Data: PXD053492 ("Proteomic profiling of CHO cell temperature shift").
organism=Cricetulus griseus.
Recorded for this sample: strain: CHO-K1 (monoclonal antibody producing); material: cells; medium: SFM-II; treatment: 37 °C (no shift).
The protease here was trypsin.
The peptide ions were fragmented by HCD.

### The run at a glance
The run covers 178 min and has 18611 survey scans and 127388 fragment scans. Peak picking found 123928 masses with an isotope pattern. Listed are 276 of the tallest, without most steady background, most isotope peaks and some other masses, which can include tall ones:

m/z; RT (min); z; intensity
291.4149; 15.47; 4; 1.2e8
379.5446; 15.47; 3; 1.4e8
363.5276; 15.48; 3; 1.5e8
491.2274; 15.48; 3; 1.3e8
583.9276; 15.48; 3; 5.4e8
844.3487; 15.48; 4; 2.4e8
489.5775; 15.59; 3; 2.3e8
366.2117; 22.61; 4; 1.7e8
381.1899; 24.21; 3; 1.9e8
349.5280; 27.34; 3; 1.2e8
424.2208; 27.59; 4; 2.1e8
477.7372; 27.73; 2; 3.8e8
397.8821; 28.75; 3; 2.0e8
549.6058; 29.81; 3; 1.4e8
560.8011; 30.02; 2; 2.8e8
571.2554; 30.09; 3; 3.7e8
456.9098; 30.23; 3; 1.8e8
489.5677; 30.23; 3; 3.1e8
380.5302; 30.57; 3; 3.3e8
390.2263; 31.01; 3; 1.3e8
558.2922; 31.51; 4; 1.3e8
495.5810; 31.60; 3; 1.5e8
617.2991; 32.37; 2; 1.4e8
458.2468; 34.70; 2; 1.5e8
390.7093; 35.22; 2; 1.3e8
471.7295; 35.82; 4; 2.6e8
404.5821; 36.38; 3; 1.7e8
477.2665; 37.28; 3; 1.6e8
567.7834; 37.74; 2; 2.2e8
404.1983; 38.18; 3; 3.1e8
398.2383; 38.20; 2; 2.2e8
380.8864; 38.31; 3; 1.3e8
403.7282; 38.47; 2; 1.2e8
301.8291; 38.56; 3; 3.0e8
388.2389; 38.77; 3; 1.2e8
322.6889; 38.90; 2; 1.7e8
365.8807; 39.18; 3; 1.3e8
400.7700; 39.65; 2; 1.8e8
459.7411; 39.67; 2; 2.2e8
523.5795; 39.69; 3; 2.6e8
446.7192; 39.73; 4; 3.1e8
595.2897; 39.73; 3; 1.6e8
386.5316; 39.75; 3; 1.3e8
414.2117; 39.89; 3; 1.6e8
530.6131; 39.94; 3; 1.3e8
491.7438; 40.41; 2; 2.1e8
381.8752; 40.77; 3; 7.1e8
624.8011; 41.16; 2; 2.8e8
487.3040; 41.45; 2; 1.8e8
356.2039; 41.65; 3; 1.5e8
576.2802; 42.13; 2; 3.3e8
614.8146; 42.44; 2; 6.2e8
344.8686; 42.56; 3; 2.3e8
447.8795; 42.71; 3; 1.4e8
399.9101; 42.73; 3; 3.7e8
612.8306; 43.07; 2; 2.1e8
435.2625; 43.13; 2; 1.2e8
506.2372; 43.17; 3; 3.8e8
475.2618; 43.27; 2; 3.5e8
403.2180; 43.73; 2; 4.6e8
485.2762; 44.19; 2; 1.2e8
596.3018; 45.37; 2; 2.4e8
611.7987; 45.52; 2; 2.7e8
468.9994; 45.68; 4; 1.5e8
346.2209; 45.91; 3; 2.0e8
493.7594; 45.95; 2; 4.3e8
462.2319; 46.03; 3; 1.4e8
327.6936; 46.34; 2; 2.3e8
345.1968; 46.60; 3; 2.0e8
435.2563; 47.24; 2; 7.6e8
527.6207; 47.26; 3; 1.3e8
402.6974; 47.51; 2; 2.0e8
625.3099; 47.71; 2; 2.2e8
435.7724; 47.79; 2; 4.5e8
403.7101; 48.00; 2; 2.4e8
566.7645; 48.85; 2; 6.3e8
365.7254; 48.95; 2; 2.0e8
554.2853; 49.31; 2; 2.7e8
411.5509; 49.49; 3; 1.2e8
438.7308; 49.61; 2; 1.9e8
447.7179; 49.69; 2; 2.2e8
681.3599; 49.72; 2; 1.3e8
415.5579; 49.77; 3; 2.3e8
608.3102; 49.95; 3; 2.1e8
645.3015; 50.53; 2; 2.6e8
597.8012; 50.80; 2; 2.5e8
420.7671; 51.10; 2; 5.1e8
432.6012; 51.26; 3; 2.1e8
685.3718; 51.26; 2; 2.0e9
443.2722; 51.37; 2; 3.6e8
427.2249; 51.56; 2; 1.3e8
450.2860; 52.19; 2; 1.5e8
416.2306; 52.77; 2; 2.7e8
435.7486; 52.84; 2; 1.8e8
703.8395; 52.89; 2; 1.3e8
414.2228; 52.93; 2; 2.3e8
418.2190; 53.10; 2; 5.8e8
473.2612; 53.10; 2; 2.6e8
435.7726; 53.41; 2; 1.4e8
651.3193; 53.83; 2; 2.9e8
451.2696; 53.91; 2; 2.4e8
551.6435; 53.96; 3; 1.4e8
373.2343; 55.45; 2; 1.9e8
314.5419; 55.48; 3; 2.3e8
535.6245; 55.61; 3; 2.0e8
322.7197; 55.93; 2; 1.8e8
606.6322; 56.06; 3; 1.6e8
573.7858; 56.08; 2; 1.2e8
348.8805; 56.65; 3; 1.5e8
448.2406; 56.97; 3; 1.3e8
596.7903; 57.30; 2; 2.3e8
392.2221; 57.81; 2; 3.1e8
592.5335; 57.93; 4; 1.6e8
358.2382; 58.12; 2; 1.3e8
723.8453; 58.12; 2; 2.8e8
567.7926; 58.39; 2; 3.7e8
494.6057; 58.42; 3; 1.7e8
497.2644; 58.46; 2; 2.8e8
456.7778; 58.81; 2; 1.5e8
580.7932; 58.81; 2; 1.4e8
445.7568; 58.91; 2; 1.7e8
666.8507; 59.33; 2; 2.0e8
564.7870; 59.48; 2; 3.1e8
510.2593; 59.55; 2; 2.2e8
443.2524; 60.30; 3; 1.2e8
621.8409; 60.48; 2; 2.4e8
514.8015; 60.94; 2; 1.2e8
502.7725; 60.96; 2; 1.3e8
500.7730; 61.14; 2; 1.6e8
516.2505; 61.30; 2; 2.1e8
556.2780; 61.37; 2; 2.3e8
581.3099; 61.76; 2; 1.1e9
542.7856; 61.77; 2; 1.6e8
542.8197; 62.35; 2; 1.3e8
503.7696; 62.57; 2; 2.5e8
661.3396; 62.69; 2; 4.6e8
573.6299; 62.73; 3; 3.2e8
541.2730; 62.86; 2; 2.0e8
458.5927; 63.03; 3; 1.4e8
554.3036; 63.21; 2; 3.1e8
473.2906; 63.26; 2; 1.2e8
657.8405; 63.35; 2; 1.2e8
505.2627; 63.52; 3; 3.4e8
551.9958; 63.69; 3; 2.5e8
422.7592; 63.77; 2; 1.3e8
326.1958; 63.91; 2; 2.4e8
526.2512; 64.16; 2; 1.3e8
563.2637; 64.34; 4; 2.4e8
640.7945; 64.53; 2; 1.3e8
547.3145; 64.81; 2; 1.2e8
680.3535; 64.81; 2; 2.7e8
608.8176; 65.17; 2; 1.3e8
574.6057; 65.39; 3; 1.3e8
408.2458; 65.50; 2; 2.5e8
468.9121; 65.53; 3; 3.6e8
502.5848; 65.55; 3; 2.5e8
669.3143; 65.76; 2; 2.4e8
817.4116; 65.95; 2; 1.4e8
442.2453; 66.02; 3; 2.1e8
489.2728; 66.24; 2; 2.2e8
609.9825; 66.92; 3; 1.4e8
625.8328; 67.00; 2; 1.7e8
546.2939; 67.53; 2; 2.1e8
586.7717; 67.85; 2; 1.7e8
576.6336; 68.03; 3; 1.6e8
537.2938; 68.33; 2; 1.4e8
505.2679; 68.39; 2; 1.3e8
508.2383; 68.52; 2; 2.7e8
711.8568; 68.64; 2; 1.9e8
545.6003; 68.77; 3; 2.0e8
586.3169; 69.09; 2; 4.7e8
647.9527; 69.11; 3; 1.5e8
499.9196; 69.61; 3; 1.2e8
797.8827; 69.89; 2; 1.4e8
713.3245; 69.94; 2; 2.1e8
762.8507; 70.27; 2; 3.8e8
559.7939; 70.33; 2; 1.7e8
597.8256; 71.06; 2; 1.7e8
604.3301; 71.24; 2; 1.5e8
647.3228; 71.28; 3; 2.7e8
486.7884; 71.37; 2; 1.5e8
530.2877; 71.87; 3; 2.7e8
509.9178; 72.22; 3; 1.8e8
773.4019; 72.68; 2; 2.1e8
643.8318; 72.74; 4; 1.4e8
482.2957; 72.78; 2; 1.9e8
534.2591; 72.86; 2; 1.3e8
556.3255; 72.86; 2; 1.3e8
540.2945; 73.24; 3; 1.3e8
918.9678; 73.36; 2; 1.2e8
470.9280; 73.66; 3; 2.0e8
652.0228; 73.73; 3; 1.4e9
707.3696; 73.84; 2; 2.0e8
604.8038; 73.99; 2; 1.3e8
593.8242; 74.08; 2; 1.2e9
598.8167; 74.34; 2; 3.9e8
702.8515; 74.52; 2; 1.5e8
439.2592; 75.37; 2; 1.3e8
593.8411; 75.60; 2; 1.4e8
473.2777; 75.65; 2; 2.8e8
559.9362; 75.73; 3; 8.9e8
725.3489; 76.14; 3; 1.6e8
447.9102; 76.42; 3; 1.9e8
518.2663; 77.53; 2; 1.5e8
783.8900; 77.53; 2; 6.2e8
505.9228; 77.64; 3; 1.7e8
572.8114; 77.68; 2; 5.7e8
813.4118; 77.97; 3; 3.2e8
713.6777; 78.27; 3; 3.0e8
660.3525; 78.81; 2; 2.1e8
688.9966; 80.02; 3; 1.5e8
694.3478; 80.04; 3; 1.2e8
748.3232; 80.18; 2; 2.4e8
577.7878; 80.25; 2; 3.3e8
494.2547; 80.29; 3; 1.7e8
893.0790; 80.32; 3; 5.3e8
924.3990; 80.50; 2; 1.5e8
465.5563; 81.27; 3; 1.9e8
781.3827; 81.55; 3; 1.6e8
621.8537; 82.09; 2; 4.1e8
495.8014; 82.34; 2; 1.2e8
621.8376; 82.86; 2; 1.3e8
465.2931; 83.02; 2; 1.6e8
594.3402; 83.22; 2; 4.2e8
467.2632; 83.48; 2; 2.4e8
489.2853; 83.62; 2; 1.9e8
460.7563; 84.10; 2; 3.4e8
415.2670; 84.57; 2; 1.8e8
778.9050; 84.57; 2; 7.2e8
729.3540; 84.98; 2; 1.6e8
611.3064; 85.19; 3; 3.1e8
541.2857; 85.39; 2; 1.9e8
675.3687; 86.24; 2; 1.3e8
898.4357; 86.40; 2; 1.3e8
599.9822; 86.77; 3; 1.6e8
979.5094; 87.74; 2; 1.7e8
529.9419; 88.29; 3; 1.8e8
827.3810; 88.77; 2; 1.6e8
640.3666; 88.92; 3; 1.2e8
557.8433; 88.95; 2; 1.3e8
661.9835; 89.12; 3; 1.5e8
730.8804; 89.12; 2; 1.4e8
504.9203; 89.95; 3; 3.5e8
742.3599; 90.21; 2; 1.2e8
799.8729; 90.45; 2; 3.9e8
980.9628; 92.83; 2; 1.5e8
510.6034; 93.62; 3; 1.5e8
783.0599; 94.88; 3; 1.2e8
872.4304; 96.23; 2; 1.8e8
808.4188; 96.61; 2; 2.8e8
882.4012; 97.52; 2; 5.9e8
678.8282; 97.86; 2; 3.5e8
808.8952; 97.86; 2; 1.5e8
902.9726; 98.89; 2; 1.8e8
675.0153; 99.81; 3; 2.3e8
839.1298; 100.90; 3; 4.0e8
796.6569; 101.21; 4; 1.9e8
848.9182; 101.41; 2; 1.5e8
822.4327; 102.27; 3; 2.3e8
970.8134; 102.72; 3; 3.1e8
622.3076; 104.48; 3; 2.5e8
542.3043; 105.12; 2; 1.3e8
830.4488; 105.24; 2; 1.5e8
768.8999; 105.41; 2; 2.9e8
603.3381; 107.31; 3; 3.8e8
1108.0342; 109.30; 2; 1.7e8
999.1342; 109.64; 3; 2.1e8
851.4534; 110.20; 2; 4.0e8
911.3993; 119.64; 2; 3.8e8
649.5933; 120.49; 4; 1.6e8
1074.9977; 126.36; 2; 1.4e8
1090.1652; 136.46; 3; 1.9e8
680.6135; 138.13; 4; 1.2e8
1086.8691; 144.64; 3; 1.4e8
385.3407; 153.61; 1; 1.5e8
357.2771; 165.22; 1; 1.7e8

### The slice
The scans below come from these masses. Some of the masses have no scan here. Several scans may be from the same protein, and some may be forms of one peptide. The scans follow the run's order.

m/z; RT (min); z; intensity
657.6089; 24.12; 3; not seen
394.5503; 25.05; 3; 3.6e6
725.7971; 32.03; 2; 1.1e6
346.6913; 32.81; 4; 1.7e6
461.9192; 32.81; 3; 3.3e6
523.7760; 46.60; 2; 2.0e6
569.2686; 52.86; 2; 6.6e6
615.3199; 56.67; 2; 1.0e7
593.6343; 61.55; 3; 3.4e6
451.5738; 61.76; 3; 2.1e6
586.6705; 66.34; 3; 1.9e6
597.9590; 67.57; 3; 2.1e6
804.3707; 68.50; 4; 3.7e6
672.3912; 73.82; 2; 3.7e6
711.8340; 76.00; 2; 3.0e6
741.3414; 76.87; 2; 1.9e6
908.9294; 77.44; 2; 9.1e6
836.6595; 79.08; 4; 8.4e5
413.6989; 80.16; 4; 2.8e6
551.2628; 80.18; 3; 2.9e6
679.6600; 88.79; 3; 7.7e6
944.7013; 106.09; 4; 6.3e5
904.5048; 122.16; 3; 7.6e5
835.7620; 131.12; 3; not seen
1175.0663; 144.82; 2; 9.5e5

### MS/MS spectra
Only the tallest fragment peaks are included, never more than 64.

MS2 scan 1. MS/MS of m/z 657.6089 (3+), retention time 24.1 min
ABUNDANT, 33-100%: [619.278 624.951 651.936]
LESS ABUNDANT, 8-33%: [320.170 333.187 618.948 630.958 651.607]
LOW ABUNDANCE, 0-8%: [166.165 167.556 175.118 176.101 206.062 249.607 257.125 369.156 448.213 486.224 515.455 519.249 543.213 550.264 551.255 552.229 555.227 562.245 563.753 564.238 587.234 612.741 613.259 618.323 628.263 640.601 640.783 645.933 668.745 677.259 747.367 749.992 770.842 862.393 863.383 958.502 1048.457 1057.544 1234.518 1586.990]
What each peak is: 175.118 y1 +R, 333.187 y3 +SA, 448.213 y4 +D, 519.249 y5 +A, 618.323 y6 +V, 747.367 y7 +E, 862.393 y8 +D, 1048.457 y10 +GE, 1234.518 y12 +GE, 369.156 b5 2+, 555.227 b9 2+, 612.741 b10 2+ +D, 677.259 b11 2+ +E, 320.170 b5-H3PO4 2+, 563.753 b10-H3PO4 2+, 628.263 b11-H3PO4 2+, 668.745 b11-NH3 2+, 770.842 b14-H3PO4 2+, 624.951 precursor-H3PO4 3+, 651.607 precursor-H2O 3+, 651.936 precursor-NH3 3+
Matches:
1. QRRES[+79.9663]GEGEDEVADSAR (prob. 95%)
From: Leucine rich repeat containing 47 (A0A8C2M7L6)

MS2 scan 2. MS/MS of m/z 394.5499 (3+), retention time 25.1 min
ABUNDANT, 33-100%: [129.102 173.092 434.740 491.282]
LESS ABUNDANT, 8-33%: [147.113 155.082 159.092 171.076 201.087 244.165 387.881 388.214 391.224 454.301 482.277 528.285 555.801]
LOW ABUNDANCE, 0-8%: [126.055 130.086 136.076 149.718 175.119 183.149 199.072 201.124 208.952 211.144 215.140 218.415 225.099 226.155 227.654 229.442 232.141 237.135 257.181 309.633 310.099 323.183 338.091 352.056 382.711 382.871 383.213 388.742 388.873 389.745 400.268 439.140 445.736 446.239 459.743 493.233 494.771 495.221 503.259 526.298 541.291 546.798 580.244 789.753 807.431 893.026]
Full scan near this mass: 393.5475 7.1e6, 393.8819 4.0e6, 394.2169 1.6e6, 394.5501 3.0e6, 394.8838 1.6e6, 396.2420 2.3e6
What each peak is: 175.119 y1 +R, 232.141 y2 +G, 528.285 y6, 391.224 y8 2+ +PR, 434.740 y9 2+ +S, 491.282 y10 2+ +L, 555.801 y11 2+ +E, 201.087 b2 +AE, 382.711 y8-NH3 2+, 482.277 y10-H2O 2+, 546.798 y11-H2O 2+, 173.092 a2, 388.873 precursor-NH3 3+, 155.082 internal-PG, 201.124 internal-LS
Matches:
1. AELSPRPGAAGR (prob. 99%)
From: Translation initiation factor eIF2B subunit delta (Eif2b4, A0A8C2MHI5)

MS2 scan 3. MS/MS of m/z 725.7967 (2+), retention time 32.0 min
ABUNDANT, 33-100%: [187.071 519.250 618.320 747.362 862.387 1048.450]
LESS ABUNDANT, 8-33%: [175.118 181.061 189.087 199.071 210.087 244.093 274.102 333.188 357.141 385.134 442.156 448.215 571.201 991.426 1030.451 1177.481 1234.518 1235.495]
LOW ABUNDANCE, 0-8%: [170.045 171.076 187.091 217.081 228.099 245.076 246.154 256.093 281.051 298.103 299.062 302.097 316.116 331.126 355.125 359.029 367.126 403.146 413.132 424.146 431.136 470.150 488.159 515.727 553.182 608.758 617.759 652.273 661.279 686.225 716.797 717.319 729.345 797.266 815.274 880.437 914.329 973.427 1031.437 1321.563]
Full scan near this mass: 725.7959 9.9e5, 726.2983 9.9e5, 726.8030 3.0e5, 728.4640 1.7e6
Against scan 1, this peptide measures about 520.23 Da lighter. The peaks in common include scan 1's y3, y4, y5, y6, y7, y8, y10 and y12.
What each peak is: 175.118 y1 +R, 246.154 y2 +A, 333.188 y3 +S, 448.215 y4 +D, 519.250 y5 +A, 618.320 y6 +V, 747.362 y7 +E, 862.387 y8 +D, 991.426 y9 +E, 1048.450 y10 +G, 1177.481 y11 +E, 1234.518 y12 +G, 617.759 y12 2+, 1321.563 y13 +S, 661.279 y13 2+, 217.081 b2 +ES, 274.102 b3 +G, 403.146 b4 +E, 729.345 y7-H2O, 973.427 y9-H2O, 1030.451 y10-H2O, 1031.437 y10-NH3, 515.727 y10-H2O 2+, 608.758 y12-H2O 2+, 652.273 y13-H2O 2+, 199.071 b2-H2O, 256.093 b3-H2O, 385.134 b4-H2O, 442.156 b5-H2O, 571.201 b6-H2O, 686.225 b7-H2O, 815.274 b8-H2O, 914.329 b9-H2O, 189.087 a2, 716.797 precursor-H2O 2+, 187.071 internal-GE, 244.093 internal-GEG, 245.076 internal-ED, 302.097 internal-GED, 331.126 internal-SGEG, 431.136 internal-EGED
Matches:
1. ESGEGEDEVADSAR (prob. 99%)
From: Leucine rich repeat containing 47 (A0A8C2M7L6)

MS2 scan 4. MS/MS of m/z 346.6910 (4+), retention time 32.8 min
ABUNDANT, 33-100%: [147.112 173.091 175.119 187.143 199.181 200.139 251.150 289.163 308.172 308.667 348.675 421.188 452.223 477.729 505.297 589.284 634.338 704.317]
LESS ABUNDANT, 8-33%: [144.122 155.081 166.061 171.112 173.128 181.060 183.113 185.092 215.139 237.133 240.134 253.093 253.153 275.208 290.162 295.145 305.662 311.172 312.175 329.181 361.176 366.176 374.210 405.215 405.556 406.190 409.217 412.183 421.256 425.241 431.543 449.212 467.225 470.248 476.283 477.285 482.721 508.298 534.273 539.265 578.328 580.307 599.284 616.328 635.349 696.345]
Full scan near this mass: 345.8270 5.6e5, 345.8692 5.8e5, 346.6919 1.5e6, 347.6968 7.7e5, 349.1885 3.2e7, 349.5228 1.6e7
What each peak is: 147.112 y1 +K, 275.208 y2 +K, 505.297 y4 +TE, 253.153 y4 2+, 634.338 y5 +E, 374.210 y6 2+ +L, 405.215 y10 3+, 171.112 b2 +GI, 308.172 b3 +H, 616.328 y5-H2O, 308.667 y5-H2O 2+, 290.162 b3-H2O, 366.176 internal-HVE, 467.225 internal-HVET
Matches:
1. GIHVETLETEKK (prob. 99%)
From: Poly(A)-specific ribonuclease PARN (Parn, A0A9J7GF52)

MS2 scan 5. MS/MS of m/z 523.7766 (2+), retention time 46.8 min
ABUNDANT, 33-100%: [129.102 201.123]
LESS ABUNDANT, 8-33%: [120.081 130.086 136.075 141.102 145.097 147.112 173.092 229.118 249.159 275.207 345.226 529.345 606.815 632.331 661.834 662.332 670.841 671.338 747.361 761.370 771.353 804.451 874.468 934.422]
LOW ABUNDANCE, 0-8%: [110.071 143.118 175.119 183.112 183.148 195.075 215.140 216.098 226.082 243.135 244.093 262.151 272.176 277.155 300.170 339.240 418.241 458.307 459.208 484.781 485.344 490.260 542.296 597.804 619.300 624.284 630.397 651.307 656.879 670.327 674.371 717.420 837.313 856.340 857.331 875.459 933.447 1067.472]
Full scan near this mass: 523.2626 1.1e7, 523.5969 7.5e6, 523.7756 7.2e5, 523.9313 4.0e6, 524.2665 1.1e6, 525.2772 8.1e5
What each peak is: 175.119 y1 +R, 262.151 y2 +S, 632.331 y5 +EQL, 761.370 y6 +E, 874.468 y7 +L, 173.092 b2 +TA, 145.097 a2
Matches:
1. TALEEQLSR (prob. 75%)
From: Unconventional myosin-XVIIIa (Myo18a, A0A9J7H4R5), if the peptide is right

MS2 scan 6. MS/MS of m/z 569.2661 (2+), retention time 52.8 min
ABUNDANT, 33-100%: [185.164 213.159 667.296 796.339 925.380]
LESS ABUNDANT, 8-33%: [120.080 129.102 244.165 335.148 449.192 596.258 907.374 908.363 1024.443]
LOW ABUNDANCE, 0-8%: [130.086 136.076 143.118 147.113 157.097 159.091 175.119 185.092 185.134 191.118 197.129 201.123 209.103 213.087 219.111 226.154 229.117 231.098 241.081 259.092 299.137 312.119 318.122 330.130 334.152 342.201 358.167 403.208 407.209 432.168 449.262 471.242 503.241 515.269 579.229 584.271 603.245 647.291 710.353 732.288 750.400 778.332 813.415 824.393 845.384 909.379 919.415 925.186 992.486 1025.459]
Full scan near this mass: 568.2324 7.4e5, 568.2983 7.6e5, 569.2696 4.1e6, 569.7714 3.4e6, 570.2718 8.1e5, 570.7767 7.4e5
What each peak is: 175.119 y1 +R, 335.148 y2 +C[+57.0215], 449.192 y3 +N, 596.258 y4 +F, 667.296 y5 +A, 334.152 y5 2+, 796.339 y6 +E, 925.380 y7 +E, 1024.443 y8 +V, 213.159 b2 +LV, 342.201 b3 +E, 471.242 b4 +E, 318.122 y2-NH3, 432.168 y3-NH3, 579.229 y4-NH3, 778.332 y6-H2O, 907.374 y7-H2O, 185.164 a2, 191.118 internal-AF-CO, 201.123 internal-VE-CO, 219.111 internal-AF, 229.117 internal-VE, 231.098 internal-EE-CO, 241.081 internal-EE-H2O, 259.092 internal-EE, 312.119 internal-EEA-H2O, 330.130 internal-EEA, 120.080 imm F
Matches:
1. LVEEAFNC[+57.0215]R (prob. 90%)
From: Thimet oligopeptidase (I79_013857, G3HSM3)

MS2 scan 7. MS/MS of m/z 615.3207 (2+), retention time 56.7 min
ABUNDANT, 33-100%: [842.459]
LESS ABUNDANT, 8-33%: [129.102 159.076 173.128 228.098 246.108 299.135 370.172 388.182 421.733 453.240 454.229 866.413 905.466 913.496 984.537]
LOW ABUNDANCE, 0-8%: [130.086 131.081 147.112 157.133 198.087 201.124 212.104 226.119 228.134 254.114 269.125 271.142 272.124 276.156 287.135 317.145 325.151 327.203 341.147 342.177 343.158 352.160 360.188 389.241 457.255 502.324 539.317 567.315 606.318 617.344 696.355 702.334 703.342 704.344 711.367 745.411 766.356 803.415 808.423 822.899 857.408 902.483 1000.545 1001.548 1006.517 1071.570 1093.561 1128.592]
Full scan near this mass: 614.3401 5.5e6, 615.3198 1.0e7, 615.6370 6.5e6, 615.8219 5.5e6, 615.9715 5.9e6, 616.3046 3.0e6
What each peak is: 147.112 y1 +K, 276.156 y2 +E, 389.241 y3 +L, 502.324 y4 +L, 617.344 y5 +D, 745.411 y6 +Q, 842.459 y7 +P, 421.733 y7 2+, 913.496 y8 +A, 457.255 y8 2+, 984.537 y9 +A, 1071.570 y10 +S, 1128.592 y11 +G, 159.076 b2 +TG, 246.108 b3 +S, 317.145 b4 +A, 388.182 b5 +A, 129.102 y1-H2O, 130.086 y1-NH3, 228.098 b3-H2O, 299.135 b4-H2O, 370.172 b5-H2O, 131.081 a2, 360.188 a5, 606.318 precursor-H2O 2+, 226.119 internal-PQ, 287.135 internal-GSAA, 341.147 internal-PQD, 454.229 internal-PQDL, 567.315 internal-PQDLL, 696.355 internal-PQDLLE
Matches:
1. TGSAAPQDLLEK (prob. 99%)
From: Thimet oligopeptidase (I79_013857, G3HSM3)

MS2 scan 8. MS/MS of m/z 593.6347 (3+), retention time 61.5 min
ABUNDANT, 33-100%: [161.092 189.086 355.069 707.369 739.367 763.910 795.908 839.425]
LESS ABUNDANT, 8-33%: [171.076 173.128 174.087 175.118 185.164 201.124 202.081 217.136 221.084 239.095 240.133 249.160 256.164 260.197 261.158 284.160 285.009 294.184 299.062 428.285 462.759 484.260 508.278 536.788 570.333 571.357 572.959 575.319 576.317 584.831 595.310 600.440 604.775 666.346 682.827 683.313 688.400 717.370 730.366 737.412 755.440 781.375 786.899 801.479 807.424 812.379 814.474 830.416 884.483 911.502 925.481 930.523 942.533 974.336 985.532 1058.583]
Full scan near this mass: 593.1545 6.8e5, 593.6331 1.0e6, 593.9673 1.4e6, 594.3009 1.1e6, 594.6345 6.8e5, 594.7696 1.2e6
What each peak is: 260.197 y2 +LK, 508.278 y4 +TM[+15.9949], 595.310 y5 +S, 666.346 y6 +A, 781.375 y7 +D, 604.775 y12 2+, 682.827 y13 2+ +R, 739.367 y14 2+ +L, 795.908 y15 2+ +I, 839.425 y16 2+ +S, 189.086 b2 +TS, 571.357 b5 +ILR, 707.369 y14-CH4SO 2+, 730.366 y14-H2O 2+, 763.910 y15-CH4SO 2+, 786.899 y15-H2O 2+, 807.424 y16-CH4SO 2+, 830.416 y16-H2O 2+, 171.076 b2-H2O, 284.160 b3-H2O, 161.092 a2, 173.128 internal-SI-CO, 201.124 internal-SI, 202.081 internal-GGS
Matches:
1. TSILRPGGSEDASTM[+15.9949]LK (prob. 99%)
From: Thimet oligopeptidase (I79_013857, G3HSM3)

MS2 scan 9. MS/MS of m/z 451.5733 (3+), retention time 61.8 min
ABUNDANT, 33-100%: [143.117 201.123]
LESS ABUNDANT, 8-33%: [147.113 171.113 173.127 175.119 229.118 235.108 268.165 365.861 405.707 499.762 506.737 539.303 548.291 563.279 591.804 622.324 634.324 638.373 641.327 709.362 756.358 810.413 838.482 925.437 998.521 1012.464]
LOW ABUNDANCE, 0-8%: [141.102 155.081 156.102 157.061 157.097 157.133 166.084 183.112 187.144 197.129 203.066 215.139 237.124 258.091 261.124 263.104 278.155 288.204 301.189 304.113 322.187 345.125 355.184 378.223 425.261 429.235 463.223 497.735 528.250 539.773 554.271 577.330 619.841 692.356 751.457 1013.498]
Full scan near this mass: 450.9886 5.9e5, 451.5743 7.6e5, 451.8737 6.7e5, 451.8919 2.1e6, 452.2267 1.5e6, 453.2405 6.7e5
What each peak is: 175.119 y1 +R, 288.204 y2 +L, 425.261 y3 +H, 539.303 y4 +N, 638.373 y5 +V, 751.457 y6 +L, 838.482 y7 +S, 998.521 y8 +C[+57.0215], 499.762 y8 2+, 548.291 y9 2+ +P, 365.861 y9 3+, 591.804 y10 2+ +S, 171.113 b2 +AV, 539.773 y9-NH3 2+, 143.117 a2, 345.125 internal-SPC[+57.0215]
Matches:
1. AVSPC[+57.0215]SLVNHLR (prob. 99%)
From: Thimet oligopeptidase (I79_013857, G3HSM3)

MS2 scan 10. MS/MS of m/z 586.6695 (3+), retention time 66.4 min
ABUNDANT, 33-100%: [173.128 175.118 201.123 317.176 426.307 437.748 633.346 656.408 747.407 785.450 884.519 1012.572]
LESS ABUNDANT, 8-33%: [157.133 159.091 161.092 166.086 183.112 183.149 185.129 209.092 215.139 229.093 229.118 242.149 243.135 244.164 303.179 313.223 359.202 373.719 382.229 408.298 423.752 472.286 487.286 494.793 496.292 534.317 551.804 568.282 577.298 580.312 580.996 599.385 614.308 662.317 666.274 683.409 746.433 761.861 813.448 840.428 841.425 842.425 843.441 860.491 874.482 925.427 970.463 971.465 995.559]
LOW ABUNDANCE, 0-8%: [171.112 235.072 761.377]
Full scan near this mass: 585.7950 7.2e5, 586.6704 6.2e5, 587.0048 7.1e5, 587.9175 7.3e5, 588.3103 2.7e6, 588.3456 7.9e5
What each peak is: 175.118 y1 +R, 599.385 y5, 656.408 y6 +G, 785.450 y7 +E, 884.519 y8 +V, 1012.572 y9 +Q, 496.292 b4, 633.346 b5 +H, 317.176 b5 2+, 746.433 b6 +L, 373.719 b6 2+, 874.482 b7 +Q, 437.748 b7 2+, 487.286 b8 2+ +V, 551.804 b9 2+ +E, 580.312 b10 2+ +G, 995.559 y9-NH3, 580.996 precursor-NH3 3+, 201.123 internal-VE-CO, 215.139 internal-TL, 229.118 internal-VE, 242.149 internal-LQ
Matches:
1. RLPEHLQVEGPTLLR (prob. 99%)
From: Translation initiation factor eIF2B subunit delta (Eif2b4, A0A8C2MHI5)

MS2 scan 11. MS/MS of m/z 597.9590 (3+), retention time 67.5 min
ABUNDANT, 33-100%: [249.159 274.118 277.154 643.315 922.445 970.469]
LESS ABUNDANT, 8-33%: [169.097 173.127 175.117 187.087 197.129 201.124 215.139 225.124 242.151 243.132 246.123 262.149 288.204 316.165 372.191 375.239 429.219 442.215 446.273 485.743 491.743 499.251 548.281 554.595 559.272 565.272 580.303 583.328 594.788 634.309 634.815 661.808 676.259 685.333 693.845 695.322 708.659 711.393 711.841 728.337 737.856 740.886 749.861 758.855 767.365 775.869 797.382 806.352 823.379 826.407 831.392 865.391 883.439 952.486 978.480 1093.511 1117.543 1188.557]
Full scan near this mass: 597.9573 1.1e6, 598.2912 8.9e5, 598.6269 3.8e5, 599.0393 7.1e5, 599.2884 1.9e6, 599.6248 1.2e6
What each peak is: 175.117 y1 +R, 262.149 y2 +S, 375.239 y3 +L, 446.273 y4 +A, 583.328 y5 +H, 711.393 y7 +GA, 826.407 y8 +D, 883.439 y9 +G, 442.215 y9 2+, 970.469 y10 +S, 485.743 y10 2+, 1117.543 y11 +F, 559.272 y11 2+, 1188.557 y12 +A, 594.788 y12 2+, 643.315 y13 2+ +P, 693.845 y14 2+ +T, 277.154 b2 +YL, 634.309 y13-H2O 2+, 634.815 y13-NH3 2+, 685.333 y14-NH3 2+, 749.861 y15-NH3 2+, 249.159 a2, 169.097 internal-PA, 173.127 internal-LS-CO, 201.124 internal-LS, 215.139 internal-LE-CO, 225.124 internal-LE-H2O, 243.132 internal-LE, 316.165 internal-PAF
Matches:
1. YLETPAFSGDGAHALSR (prob. 99%)
From: Protein N-lysine methyltransferase METTL21D (I79_020163, G3I9C6)

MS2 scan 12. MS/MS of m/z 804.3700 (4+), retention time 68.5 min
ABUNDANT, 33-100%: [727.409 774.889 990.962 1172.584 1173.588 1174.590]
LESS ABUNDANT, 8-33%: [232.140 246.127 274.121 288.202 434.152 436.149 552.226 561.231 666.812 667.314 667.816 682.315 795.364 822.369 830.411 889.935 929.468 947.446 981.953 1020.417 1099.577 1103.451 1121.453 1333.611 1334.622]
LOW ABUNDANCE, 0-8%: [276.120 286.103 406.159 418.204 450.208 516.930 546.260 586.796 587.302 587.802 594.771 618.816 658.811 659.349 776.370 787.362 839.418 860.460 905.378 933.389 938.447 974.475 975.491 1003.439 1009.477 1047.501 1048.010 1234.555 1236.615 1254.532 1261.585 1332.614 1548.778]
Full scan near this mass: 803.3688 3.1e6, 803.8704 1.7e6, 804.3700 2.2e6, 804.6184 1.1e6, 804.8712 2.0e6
What each peak is: 288.202 y2 +LR, 727.409 y6, 929.468 y8 +SD, 1099.577 y10 +GL, 1236.615 y11 +H, 618.816 y11 2+, 1548.778 y15, 774.889 y15 2+, 516.930 y15 3+, 839.418 y16 2+ +E, 889.935 y17 2+ +T, 947.446 y18 2+ +D, 990.962 y19 2+ +S, 1047.501 y20 2+ +L, 1009.477 y28 3+, 276.120 b3 +STS, 905.378 b8, 1020.417 b9 +D, 1121.453 b10 +T, 561.231 b10 2+, 1234.555 b11 +L, 830.411 y16-H2O 2+, 938.447 y18-H2O 2+, 981.953 y19-H2O 2+, 1103.451 b10-H2O, 552.226 b10-H2O 2+, 450.208 internal-PGASH, 1048.010 y20 2+ 13C
Matches:
1. STSENKEEDTLSDTEPGASHGLSDPNLDLR (prob. 99%)
From: Leucine rich repeat containing 47 (A0A8C2M7L6)
Likely co-fragmented peptide: C[+57.0215]LC[+57.0215]PTDTVLQADGR/2 at m/z 803.37, with 232.140 y2, 274.121 b2, 418.204 y4, 434.152 b3, 546.260 y5, 659.349 y6, 1172.584 y11, 1332.614 y12

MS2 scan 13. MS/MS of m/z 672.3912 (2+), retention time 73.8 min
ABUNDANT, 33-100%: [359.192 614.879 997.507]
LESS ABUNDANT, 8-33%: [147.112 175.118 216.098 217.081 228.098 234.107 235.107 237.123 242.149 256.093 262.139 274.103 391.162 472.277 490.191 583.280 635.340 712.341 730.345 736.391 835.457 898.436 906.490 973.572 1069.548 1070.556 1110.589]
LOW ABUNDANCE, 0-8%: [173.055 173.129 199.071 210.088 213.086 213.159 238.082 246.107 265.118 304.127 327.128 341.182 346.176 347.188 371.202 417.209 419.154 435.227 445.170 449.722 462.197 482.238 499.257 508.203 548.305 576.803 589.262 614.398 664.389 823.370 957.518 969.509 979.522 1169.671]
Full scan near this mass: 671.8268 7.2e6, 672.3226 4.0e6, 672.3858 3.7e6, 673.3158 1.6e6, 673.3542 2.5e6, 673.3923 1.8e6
What each peak is: 175.118 y1 +R, 614.398 y6, 973.572 y9 +PYV, 614.879 y11 2+ +VR, 371.202 b3 +DVR, 957.518 b9, 1169.671 b11 +IV, 435.227 b8-NH3 2+, 242.149 internal-GAI
Matches:
1. DVRPYVVGAIVR (prob. 90%)
From: Leucine rich repeat containing 47 (A0A8C2M7L6)

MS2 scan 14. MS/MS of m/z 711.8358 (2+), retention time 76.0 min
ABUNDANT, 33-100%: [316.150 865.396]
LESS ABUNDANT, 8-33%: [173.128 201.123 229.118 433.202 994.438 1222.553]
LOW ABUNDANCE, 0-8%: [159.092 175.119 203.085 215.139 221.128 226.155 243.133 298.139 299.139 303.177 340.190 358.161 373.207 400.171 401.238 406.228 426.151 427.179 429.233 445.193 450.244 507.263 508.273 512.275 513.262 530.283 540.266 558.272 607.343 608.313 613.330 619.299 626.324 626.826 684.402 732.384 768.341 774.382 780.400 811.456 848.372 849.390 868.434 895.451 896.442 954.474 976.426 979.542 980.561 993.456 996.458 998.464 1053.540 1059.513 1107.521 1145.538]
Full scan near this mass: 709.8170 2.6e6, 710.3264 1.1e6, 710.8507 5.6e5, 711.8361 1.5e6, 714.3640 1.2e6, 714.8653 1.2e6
What each peak is: 175.119 y1 +R, 303.177 y2 +Q, 450.244 y3 +F, 507.263 y4 +G, 608.313 y5 +T, 768.341 y6 +C[+57.0215], 865.396 y7 +P, 433.202 y7 2+, 994.438 y8 +E, 1107.521 y9 +L, 1222.553 y10 +D, 201.123 b2 +SL, 316.150 b3 +D, 429.233 b4 +L, 558.272 b5 +E, 848.372 y7-NH3, 976.426 y8-H2O, 298.139 b3-H2O, 540.266 b5-H2O, 173.128 a2, 401.238 a4, 530.283 a5, 215.139 internal-LE-CO, 229.118 internal-LD, 243.133 internal-LE, 358.161 internal-DLE
Matches:
1. SLDLEPC[+57.0215]TGFQR (prob. 99%)
From: Poly(A)-specific ribonuclease PARN (Parn, A0A9J7GF52)
Likely co-fragmented peptide: M[+15.9949]MFMSSATAFQR/2 at m/z 712.31, with 426.151 b3, 780.400 y7, 998.464 y9, 1145.538 y10

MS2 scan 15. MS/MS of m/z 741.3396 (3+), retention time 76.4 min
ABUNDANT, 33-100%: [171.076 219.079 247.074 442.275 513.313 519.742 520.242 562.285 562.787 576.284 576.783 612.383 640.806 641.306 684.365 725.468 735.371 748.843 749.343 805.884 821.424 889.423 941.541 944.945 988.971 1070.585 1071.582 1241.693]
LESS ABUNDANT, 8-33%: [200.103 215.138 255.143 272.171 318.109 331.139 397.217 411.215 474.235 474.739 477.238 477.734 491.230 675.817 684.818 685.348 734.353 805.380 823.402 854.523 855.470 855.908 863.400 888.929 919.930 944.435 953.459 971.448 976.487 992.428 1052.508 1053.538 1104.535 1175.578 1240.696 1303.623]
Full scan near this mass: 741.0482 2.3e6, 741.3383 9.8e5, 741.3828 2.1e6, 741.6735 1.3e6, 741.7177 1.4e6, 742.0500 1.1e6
What each peak is: 734.353 y6, 863.400 y7 +E, 976.487 y8 +L, 1104.535 y9 +Q, 1175.578 y10 +A, 1303.623 y11 +Q, 823.402 y14 2+ +NDL, 888.929 y15 2+ +M, 247.074 b2 +DM, 318.109 b3 +A, 944.435 y16-NH3 2+, 219.079 a2, 944.945 y16-NH3 2+ 13C
Matches:
1. DMAQMNDLQAQLEESNKEK (prob. 90%)
From: Unconventional myosin-XVIIIa (Myo18a, A0A9J7H4R5)

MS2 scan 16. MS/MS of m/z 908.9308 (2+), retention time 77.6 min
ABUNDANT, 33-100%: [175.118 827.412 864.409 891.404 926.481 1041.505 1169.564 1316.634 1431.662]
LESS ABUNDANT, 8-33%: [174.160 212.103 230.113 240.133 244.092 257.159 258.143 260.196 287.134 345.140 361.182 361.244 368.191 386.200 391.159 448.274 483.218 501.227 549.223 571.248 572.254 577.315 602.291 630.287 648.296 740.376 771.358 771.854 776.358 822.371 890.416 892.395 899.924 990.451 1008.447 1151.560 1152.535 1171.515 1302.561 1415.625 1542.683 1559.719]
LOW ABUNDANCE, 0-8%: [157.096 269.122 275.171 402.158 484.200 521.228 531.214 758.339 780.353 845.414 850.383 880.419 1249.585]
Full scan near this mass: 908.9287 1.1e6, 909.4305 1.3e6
What each peak is: 260.196 y2 +LK, 361.244 y3 +T, 448.274 y4 +S, 577.315 y5 +E, 740.376 y6 +Y, 827.412 y7 +S, 926.481 y8 +V, 1041.505 y9 +D, 1169.564 y10 +Q, 1316.634 y11 +F, 1431.662 y12 +D, 1559.719 y13 +Q, 780.353 y13 2+, 157.096 b2 +VG, 258.143 b3 +T, 386.200 b4 +Q, 501.227 b5 +D, 648.296 b6 +F, 776.358 b7 +Q, 990.451 b9 +DV, 1151.560 y10-H2O, 1152.535 y10-NH3, 1542.683 y13-NH3, 771.358 y13-H2O 2+, 771.854 y13-NH3 2+, 822.371 y14-NH3 2+, 850.383 y15-H2O 2+, 240.133 b3-H2O, 368.191 b4-H2O, 483.218 b5-H2O, 484.200 b5-NH3, 630.287 b6-H2O, 758.339 b7-H2O, 899.924 precursor-H2O 2+, 212.103 internal-TQ-H2O, 230.113 internal-TQ, 244.092 internal-QD, 269.122 internal-GTQ-H2O, 287.134 internal-GTQ, 345.140 internal-TQD, 391.159 internal-QDF, 402.158 internal-GTQD
Matches:
1. VGTQDFQDVSYESTLK (prob. 99%)
From: Thimet oligopeptidase (I79_013857, G3HSM3)

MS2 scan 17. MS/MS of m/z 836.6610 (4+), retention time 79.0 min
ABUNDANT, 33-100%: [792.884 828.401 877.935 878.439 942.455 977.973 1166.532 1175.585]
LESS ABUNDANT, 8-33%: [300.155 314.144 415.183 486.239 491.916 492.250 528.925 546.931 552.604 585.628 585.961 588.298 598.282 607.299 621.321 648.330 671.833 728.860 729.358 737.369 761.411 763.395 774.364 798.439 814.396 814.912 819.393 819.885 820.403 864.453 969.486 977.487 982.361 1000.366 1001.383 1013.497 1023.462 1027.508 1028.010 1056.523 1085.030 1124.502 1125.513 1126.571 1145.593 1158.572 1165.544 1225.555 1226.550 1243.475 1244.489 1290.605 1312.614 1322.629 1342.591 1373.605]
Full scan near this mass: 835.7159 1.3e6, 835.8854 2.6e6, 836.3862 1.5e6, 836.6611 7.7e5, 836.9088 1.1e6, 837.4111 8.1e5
What each peak is: 648.330 y6, 761.411 y7 +L, 977.487 y9 +SE, 1175.585 y11 +PT, 588.298 y11 2+, 1290.605 y12 +D, 621.321 b5, 1013.497 b9, 671.833 b12 2+ +ISE, 728.860 b13 2+ +N, 486.239 b13 3+, 792.884 b14 2+ +Q, 528.925 b14 3+, 828.401 b15 2+ +A, 552.604 b15 3+, 877.935 b16 2+ +V, 585.628 b16 3+, 942.455 b17 2+ +E, 977.973 b18 2+ +A, 1027.508 b19 2+ +V, 1085.030 b20 2+ +D, 1158.572 y11-NH3, 819.393 b15-H2O 2+, 819.885 b15-NH3 2+, 300.155 internal-AVE, 314.144 internal-NQA, 415.183 internal-EAVD, 585.961 b16 3+ 13C, 729.358 b13 2+ 13C, 878.439 b16 2+ 13C, 1028.010 b19 2+ 13C
Matches:
1. KYTDLPHGTISENQAVEAVDPTSELKNQAST (prob. 99%)
From: dCTP pyrophosphatase 1 (A0A8C2LFA8)

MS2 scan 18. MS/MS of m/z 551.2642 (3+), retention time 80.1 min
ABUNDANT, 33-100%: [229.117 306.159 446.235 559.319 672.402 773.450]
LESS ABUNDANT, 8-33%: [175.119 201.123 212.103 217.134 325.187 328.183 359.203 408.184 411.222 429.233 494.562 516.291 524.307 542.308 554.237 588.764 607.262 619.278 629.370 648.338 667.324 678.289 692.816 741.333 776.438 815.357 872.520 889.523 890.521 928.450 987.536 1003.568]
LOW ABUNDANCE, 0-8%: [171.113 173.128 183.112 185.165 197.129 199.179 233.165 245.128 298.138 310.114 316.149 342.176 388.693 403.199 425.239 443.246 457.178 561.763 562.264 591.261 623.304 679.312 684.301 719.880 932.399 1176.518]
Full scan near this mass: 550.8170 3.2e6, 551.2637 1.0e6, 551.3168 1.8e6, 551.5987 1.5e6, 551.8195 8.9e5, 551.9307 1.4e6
What each peak is: 175.119 y1 +R, 306.159 y2 +M, 607.262 y4 +WD, 815.357 y6 +HA, 408.184 y6 2+, 928.450 y7 +I, 561.763 y9 2+ +GH, 619.278 y10 2+ +D, 692.816 y11 2+ +F, 741.333 y12 2+ +P, 494.562 y12 3+, 171.113 b2 +GL, 684.301 y11-NH3 2+, 562.264 y9 2+ 13C
Matches:
1. GLPFDGHIHAWDMR (prob. 99%)
From: Thimet oligopeptidase (I79_013857, G3HSM3)
Likely co-fragmented peptide: LDVTILSPSR/2 at m/z 550.82, with 229.117 b2, 328.183 b3, 359.203 y3, 429.233 b4, 446.235 y4, 559.319 y5, 672.402 y6, 773.450 y7, 872.520 y8

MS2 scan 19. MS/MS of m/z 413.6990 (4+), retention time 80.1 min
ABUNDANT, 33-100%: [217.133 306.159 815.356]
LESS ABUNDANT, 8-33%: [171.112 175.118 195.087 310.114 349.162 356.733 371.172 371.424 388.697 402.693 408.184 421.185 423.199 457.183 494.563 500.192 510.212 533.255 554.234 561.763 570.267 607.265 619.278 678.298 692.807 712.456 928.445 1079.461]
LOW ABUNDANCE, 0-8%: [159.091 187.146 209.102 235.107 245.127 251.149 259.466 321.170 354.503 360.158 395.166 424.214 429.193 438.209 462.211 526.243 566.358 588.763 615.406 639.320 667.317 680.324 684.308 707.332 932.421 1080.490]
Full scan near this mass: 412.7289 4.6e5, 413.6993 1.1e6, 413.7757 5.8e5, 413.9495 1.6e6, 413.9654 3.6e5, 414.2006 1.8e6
The same neutral mass as scan 18, in a different charge state and at about the same time. The peaks in common include that scan's y4, y6, y6 2+, y7, y9 2+, y10 2+, y11 2+ and y12 3+.
What each peak is: 175.118 y1 +R, 306.159 y2 +M, 421.185 y3 +D, 607.265 y4 +W, 678.298 y5 +A, 815.356 y6 +H, 408.184 y6 2+, 928.445 y7 +I, 533.255 y8 2+ +H, 561.763 y9 2+ +G, 619.278 y10 2+ +D, 692.807 y11 2+ +F, 462.211 y11 3+, 494.563 y12 3+ +P, 371.172 y12 4+, 171.112 b2 +GL, 195.087 internal-GH, 209.102 internal-HA, 217.133 internal-PF-CO, 245.127 internal-PF, 251.149 internal-HI, 310.114 internal-DGH, 423.199 internal-DGHI, 457.183 internal-FDGH, 510.212 internal-HAWD, 554.234 internal-PFDGH, 667.317 internal-PFDGHI, 159.091 imm W, 371.424 y12 4+ 13C
Matches:
1. GLPFDGHIHAWDMR (prob. 99%)
From: Thimet oligopeptidase (I79_013857, G3HSM3)

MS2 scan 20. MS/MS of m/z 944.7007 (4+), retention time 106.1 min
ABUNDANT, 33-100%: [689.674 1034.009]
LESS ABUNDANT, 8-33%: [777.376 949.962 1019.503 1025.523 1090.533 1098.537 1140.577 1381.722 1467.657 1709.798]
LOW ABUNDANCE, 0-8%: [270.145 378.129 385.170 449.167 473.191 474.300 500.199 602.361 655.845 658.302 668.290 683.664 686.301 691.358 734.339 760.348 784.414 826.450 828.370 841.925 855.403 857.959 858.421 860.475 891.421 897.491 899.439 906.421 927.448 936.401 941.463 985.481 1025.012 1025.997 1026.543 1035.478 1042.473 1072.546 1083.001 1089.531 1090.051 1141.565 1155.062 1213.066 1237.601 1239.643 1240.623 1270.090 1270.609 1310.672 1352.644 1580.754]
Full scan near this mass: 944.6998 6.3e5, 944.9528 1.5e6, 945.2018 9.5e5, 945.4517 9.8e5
What each peak is: 474.300 y4, 602.361 y5 +Q, 826.450 y7 +SH, 897.491 y8 +A, 1140.577 y10 +DQ, 1239.643 y11 +V, 1310.672 y12 +A, 655.845 y12 2+, 1381.722 y13 +A, 691.358 y13 2+, 784.414 y15 2+ +SV, 841.925 y16 2+ +D, 899.439 y17 2+ +D, 949.962 y18 2+ +T, 985.481 y19 2+ +A, 1034.009 y20 2+ +P, 689.674 y20 3+, 1098.537 y21 2+ +E, 1155.062 y22 2+ +L, 1270.090 y24 2+ +DD, 777.376 b6, 906.421 b7 +E, 1019.503 b8 +L, 1090.533 b9 +A, 1237.601 b10 +F, 1352.644 b11 +D, 1467.657 b12 +D, 734.339 b12 2+, 1580.754 b13 +L, 1709.798 b14 +E, 855.403 b14 2+, 941.463 y18-NH3 2+, 1025.012 y20-H2O 2+, 1089.531 y21-H2O 2+, 760.348 b6-NH3, 1072.546 b9-H2O, 270.145 internal-PAT, 378.129 internal-FDD, 385.170 internal-PATD, 449.167 internal-AFDD, 473.191 internal-DDLE, 500.199 internal-PATDD
Matches:
1. YKEENIELAFDDLEPATDDSVAAVDQASHQSLVR (prob. 99%)
From: Unconventional myosin-XVIIIa (Myo18a, A0A9J7H4R5)

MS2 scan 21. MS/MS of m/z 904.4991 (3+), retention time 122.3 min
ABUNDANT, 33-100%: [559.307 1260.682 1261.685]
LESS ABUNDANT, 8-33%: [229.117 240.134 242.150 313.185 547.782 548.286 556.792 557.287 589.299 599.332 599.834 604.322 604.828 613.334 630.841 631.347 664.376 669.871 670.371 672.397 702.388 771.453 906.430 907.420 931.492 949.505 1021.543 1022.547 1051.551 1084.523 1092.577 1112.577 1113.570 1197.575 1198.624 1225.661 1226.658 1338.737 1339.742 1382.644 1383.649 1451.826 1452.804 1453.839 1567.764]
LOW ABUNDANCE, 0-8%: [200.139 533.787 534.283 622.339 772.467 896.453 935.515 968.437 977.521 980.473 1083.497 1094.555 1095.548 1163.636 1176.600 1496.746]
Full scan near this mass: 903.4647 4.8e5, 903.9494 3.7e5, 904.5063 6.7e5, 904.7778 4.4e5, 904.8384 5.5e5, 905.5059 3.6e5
What each peak is: 559.307 y5, 672.397 y6 +L, 771.453 y7 +V, 1021.543 y9 +SY, 1092.577 y10 +A, 1163.636 y11 +A, 1260.682 y12 +P, 630.841 y12 2+, 664.376 b7, 949.505 b10 +PTS, 1112.577 b11 +Y, 556.792 b11 2+, 1225.661 b12 +L, 613.334 b12 2+, 1338.737 b13 +L, 669.871 b13 2+, 1451.826 b14 +I, 622.339 y12-NH3 2+, 931.492 b10-H2O, 1094.555 b11-H2O, 547.782 b11-H2O 2+, 604.322 b12-H2O 2+, 229.117 internal-EV, 240.134 internal-PAA, 589.299 internal-PAASYV, 604.828 b12-H2O 2+ 13C, 631.347 y12 2+ 13C, 670.371 b13 2+ 13C, 1095.548 b11-H2O 13C, 1226.658 b12 13C, 1261.685 y12 13C, 1339.742 b13 13C
Matches:
1. SLVHAGVPTSYLLIPAASYVLPEVSK (prob. 90%)
From: Translation initiation factor eIF2B subunit delta (Eif2b4, A0A8C2MHI5)

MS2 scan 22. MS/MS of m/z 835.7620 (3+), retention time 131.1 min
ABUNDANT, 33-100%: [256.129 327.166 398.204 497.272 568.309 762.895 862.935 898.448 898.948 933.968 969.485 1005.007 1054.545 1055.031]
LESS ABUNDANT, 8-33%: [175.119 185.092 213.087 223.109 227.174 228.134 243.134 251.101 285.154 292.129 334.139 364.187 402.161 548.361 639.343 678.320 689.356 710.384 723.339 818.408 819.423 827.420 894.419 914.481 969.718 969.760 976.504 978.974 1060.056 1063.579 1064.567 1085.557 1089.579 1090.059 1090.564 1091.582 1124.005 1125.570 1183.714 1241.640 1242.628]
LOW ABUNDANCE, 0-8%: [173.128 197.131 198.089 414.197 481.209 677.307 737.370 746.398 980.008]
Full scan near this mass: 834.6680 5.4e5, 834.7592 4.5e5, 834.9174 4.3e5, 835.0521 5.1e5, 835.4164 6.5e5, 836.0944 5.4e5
What each peak is: 175.119 y1 +R, 1241.640 y10, 762.895 y12 2+ +PW, 827.420 y13 2+ +E, 862.935 y14 2+ +A, 898.448 y15 2+ +A, 933.968 y16 2+ +A, 969.485 y17 2+ +A, 1005.007 y18 2+ +A, 1054.545 y19 2+ +V, 1090.059 y20 2+ +A, 1125.570 y21 2+ +A, 185.092 b2 +[+42.0106]-AA, 256.129 b3 +A, 327.166 b4 +A, 398.204 b5 +A, 497.272 b6 +V, 568.309 b7 +A, 639.343 b8 +A, 710.384 b9 +A, 818.408 y13-H2O 2+, 228.134 a3, 243.134 internal-EL, 285.154 internal-AAAA, 898.948 y15 2+ 13C, 1090.564 y20 2+ 13C
Matches:
1. [+42.0106]-AAAAAVAAAAAEPWPELELAERER (prob. 99%)
From: Leucine rich repeat containing 47 (A0A8C2M7L6)

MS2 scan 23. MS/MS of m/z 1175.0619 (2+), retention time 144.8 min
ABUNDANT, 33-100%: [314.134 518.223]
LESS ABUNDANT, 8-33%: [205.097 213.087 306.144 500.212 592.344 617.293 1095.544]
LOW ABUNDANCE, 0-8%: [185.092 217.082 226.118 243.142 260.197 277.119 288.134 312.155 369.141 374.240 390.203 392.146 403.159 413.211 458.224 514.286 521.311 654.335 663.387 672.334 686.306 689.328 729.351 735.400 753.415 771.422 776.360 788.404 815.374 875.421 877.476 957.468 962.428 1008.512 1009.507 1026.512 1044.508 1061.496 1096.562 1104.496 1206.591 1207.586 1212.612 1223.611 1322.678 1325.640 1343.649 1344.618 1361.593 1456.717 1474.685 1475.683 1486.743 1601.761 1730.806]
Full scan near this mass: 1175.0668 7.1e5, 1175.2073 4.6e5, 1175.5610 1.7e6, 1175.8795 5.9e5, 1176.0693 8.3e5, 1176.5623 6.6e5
What each peak is: 205.097 y1 +W, 306.144 y2 +T, 518.223 y4 +PD, 617.293 y5 +V, 514.286 b5, 771.422 b8 +GTV, 1212.612 b13, 1343.649 b14 +M, 288.134 y2-H2O, 403.159 y3-H2O, 500.212 y4-H2O, 312.155 b3-H2O, 753.415 b8-H2O, 1026.512 b11-H2O, 1325.640 b14-H2O, 185.092 internal-SP, 213.087 internal-PD, 217.082 internal-DT, 277.119 internal-FE, 314.134 internal-PDT, 390.203 internal-LFE, 689.328 internal-PAMLFE
Matches:
1. ELSLAGTVADSPAMLFEVPDTW (prob. 90%)
From: Poly(A)-specific ribonuclease PARN (Parn, A0A9J7GF52)

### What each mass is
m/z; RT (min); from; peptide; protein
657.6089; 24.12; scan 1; QRRES[+79.9663]GEGEDEVADSAR; Leucine rich repeat containing 47 (A0A8C2M7L6)
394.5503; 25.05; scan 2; AELSPRPGAAGR; Eif2b4
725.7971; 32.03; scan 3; ESGEGEDEVADSAR; Leucine rich repeat containing 47 (A0A8C2M7L6)
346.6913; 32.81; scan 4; GIHVETLETEKK; Parn
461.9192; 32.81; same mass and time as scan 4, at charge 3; GIHVETLETEKK; Parn
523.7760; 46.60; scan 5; TALEEQLSR (uncertain); Myo18a, if the peptide is right
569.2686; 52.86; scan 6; LVEEAFNC[+57.0215]R; Thimet oligopeptidase (G3HSM3)
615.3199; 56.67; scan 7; TGSAAPQDLLEK; Thimet oligopeptidase (G3HSM3)
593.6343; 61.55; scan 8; TSILRPGGSEDASTM[+15.9949]LK; Thimet oligopeptidase (G3HSM3)
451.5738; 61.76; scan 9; AVSPC[+57.0215]SLVNHLR; Thimet oligopeptidase (G3HSM3)
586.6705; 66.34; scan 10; RLPEHLQVEGPTLLR; Eif2b4
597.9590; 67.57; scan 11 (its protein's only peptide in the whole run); YLETPAFSGDGAHALSR; Protein N-lysine methyltransferase METTL21D (G3I9C6) (rests on one peptide)
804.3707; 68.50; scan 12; STSENKEEDTLSDTEPGASHGLSDPNLDLR; Leucine rich repeat containing 47 (A0A8C2M7L6)
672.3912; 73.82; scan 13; DVRPYVVGAIVR; Leucine rich repeat containing 47 (A0A8C2M7L6)
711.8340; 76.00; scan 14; SLDLEPC[+57.0215]TGFQR; Parn
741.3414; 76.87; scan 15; DMAQMNDLQAQLEESNKEK; Myo18a
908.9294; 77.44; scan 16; VGTQDFQDVSYESTLK; Thimet oligopeptidase (G3HSM3)
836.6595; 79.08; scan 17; KYTDLPHGTISENQAVEAVDPTSELKNQAST; dCTP pyrophosphatase 1 (A0A8C2LFA8)
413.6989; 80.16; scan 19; GLPFDGHIHAWDMR; Thimet oligopeptidase (G3HSM3)
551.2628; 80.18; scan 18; GLPFDGHIHAWDMR; Thimet oligopeptidase (G3HSM3)
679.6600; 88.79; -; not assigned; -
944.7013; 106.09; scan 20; YKEENIELAFDDLEPATDDSVAAVDQASHQSLVR; Myo18a
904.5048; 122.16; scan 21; SLVHAGVPTSYLLIPAASYVLPEVSK; Eif2b4
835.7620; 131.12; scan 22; [+42.0106]-AAAAAVAAAAAEPWPELELAERER; Leucine rich repeat containing 47 (A0A8C2M7L6)
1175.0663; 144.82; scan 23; ELSLAGTVADSPAMLFEVPDTW; Parn

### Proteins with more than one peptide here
- Scans 1, 3, 12, 13 and 22: 5 peptides of Leucine rich repeat containing 47 (A0A8C2M7L6). These scans cover residues 58-81, 348-364, 389-400 and 567-596 of its 640 residues.
- Scans 2, 10 and 21: 3 peptides of Translation initiation factor eIF2B subunit delta (Eif2b4, A0A8C2MHI5). These scans cover residues 39-50, 164-178 and 397-422 of its 545 residues.
- Scans 4, 14 and 23: 3 peptides of Poly(A)-specific ribonuclease PARN (Parn, A0A9J7GF52). These scans cover residues 192-203, 217-228 and 635-656 of its 656 residues.
- Scans 6, 7, 8, 9, 16, 18 and 19: 6 peptides of Thimet oligopeptidase (I79_013857, G3HSM3). These scans cover residues 14-25, 51-66, 239-247, 325-338, 527-538 and 643-659 of its 687 residues.
- Scans 15 and 20: 2 peptides of Unconventional myosin-XVIIIa (Myo18a, A0A9J7H4R5). These scans cover residues 883-916 and 1820-1838 of its 2488 residues. Scan 5 may belong here too.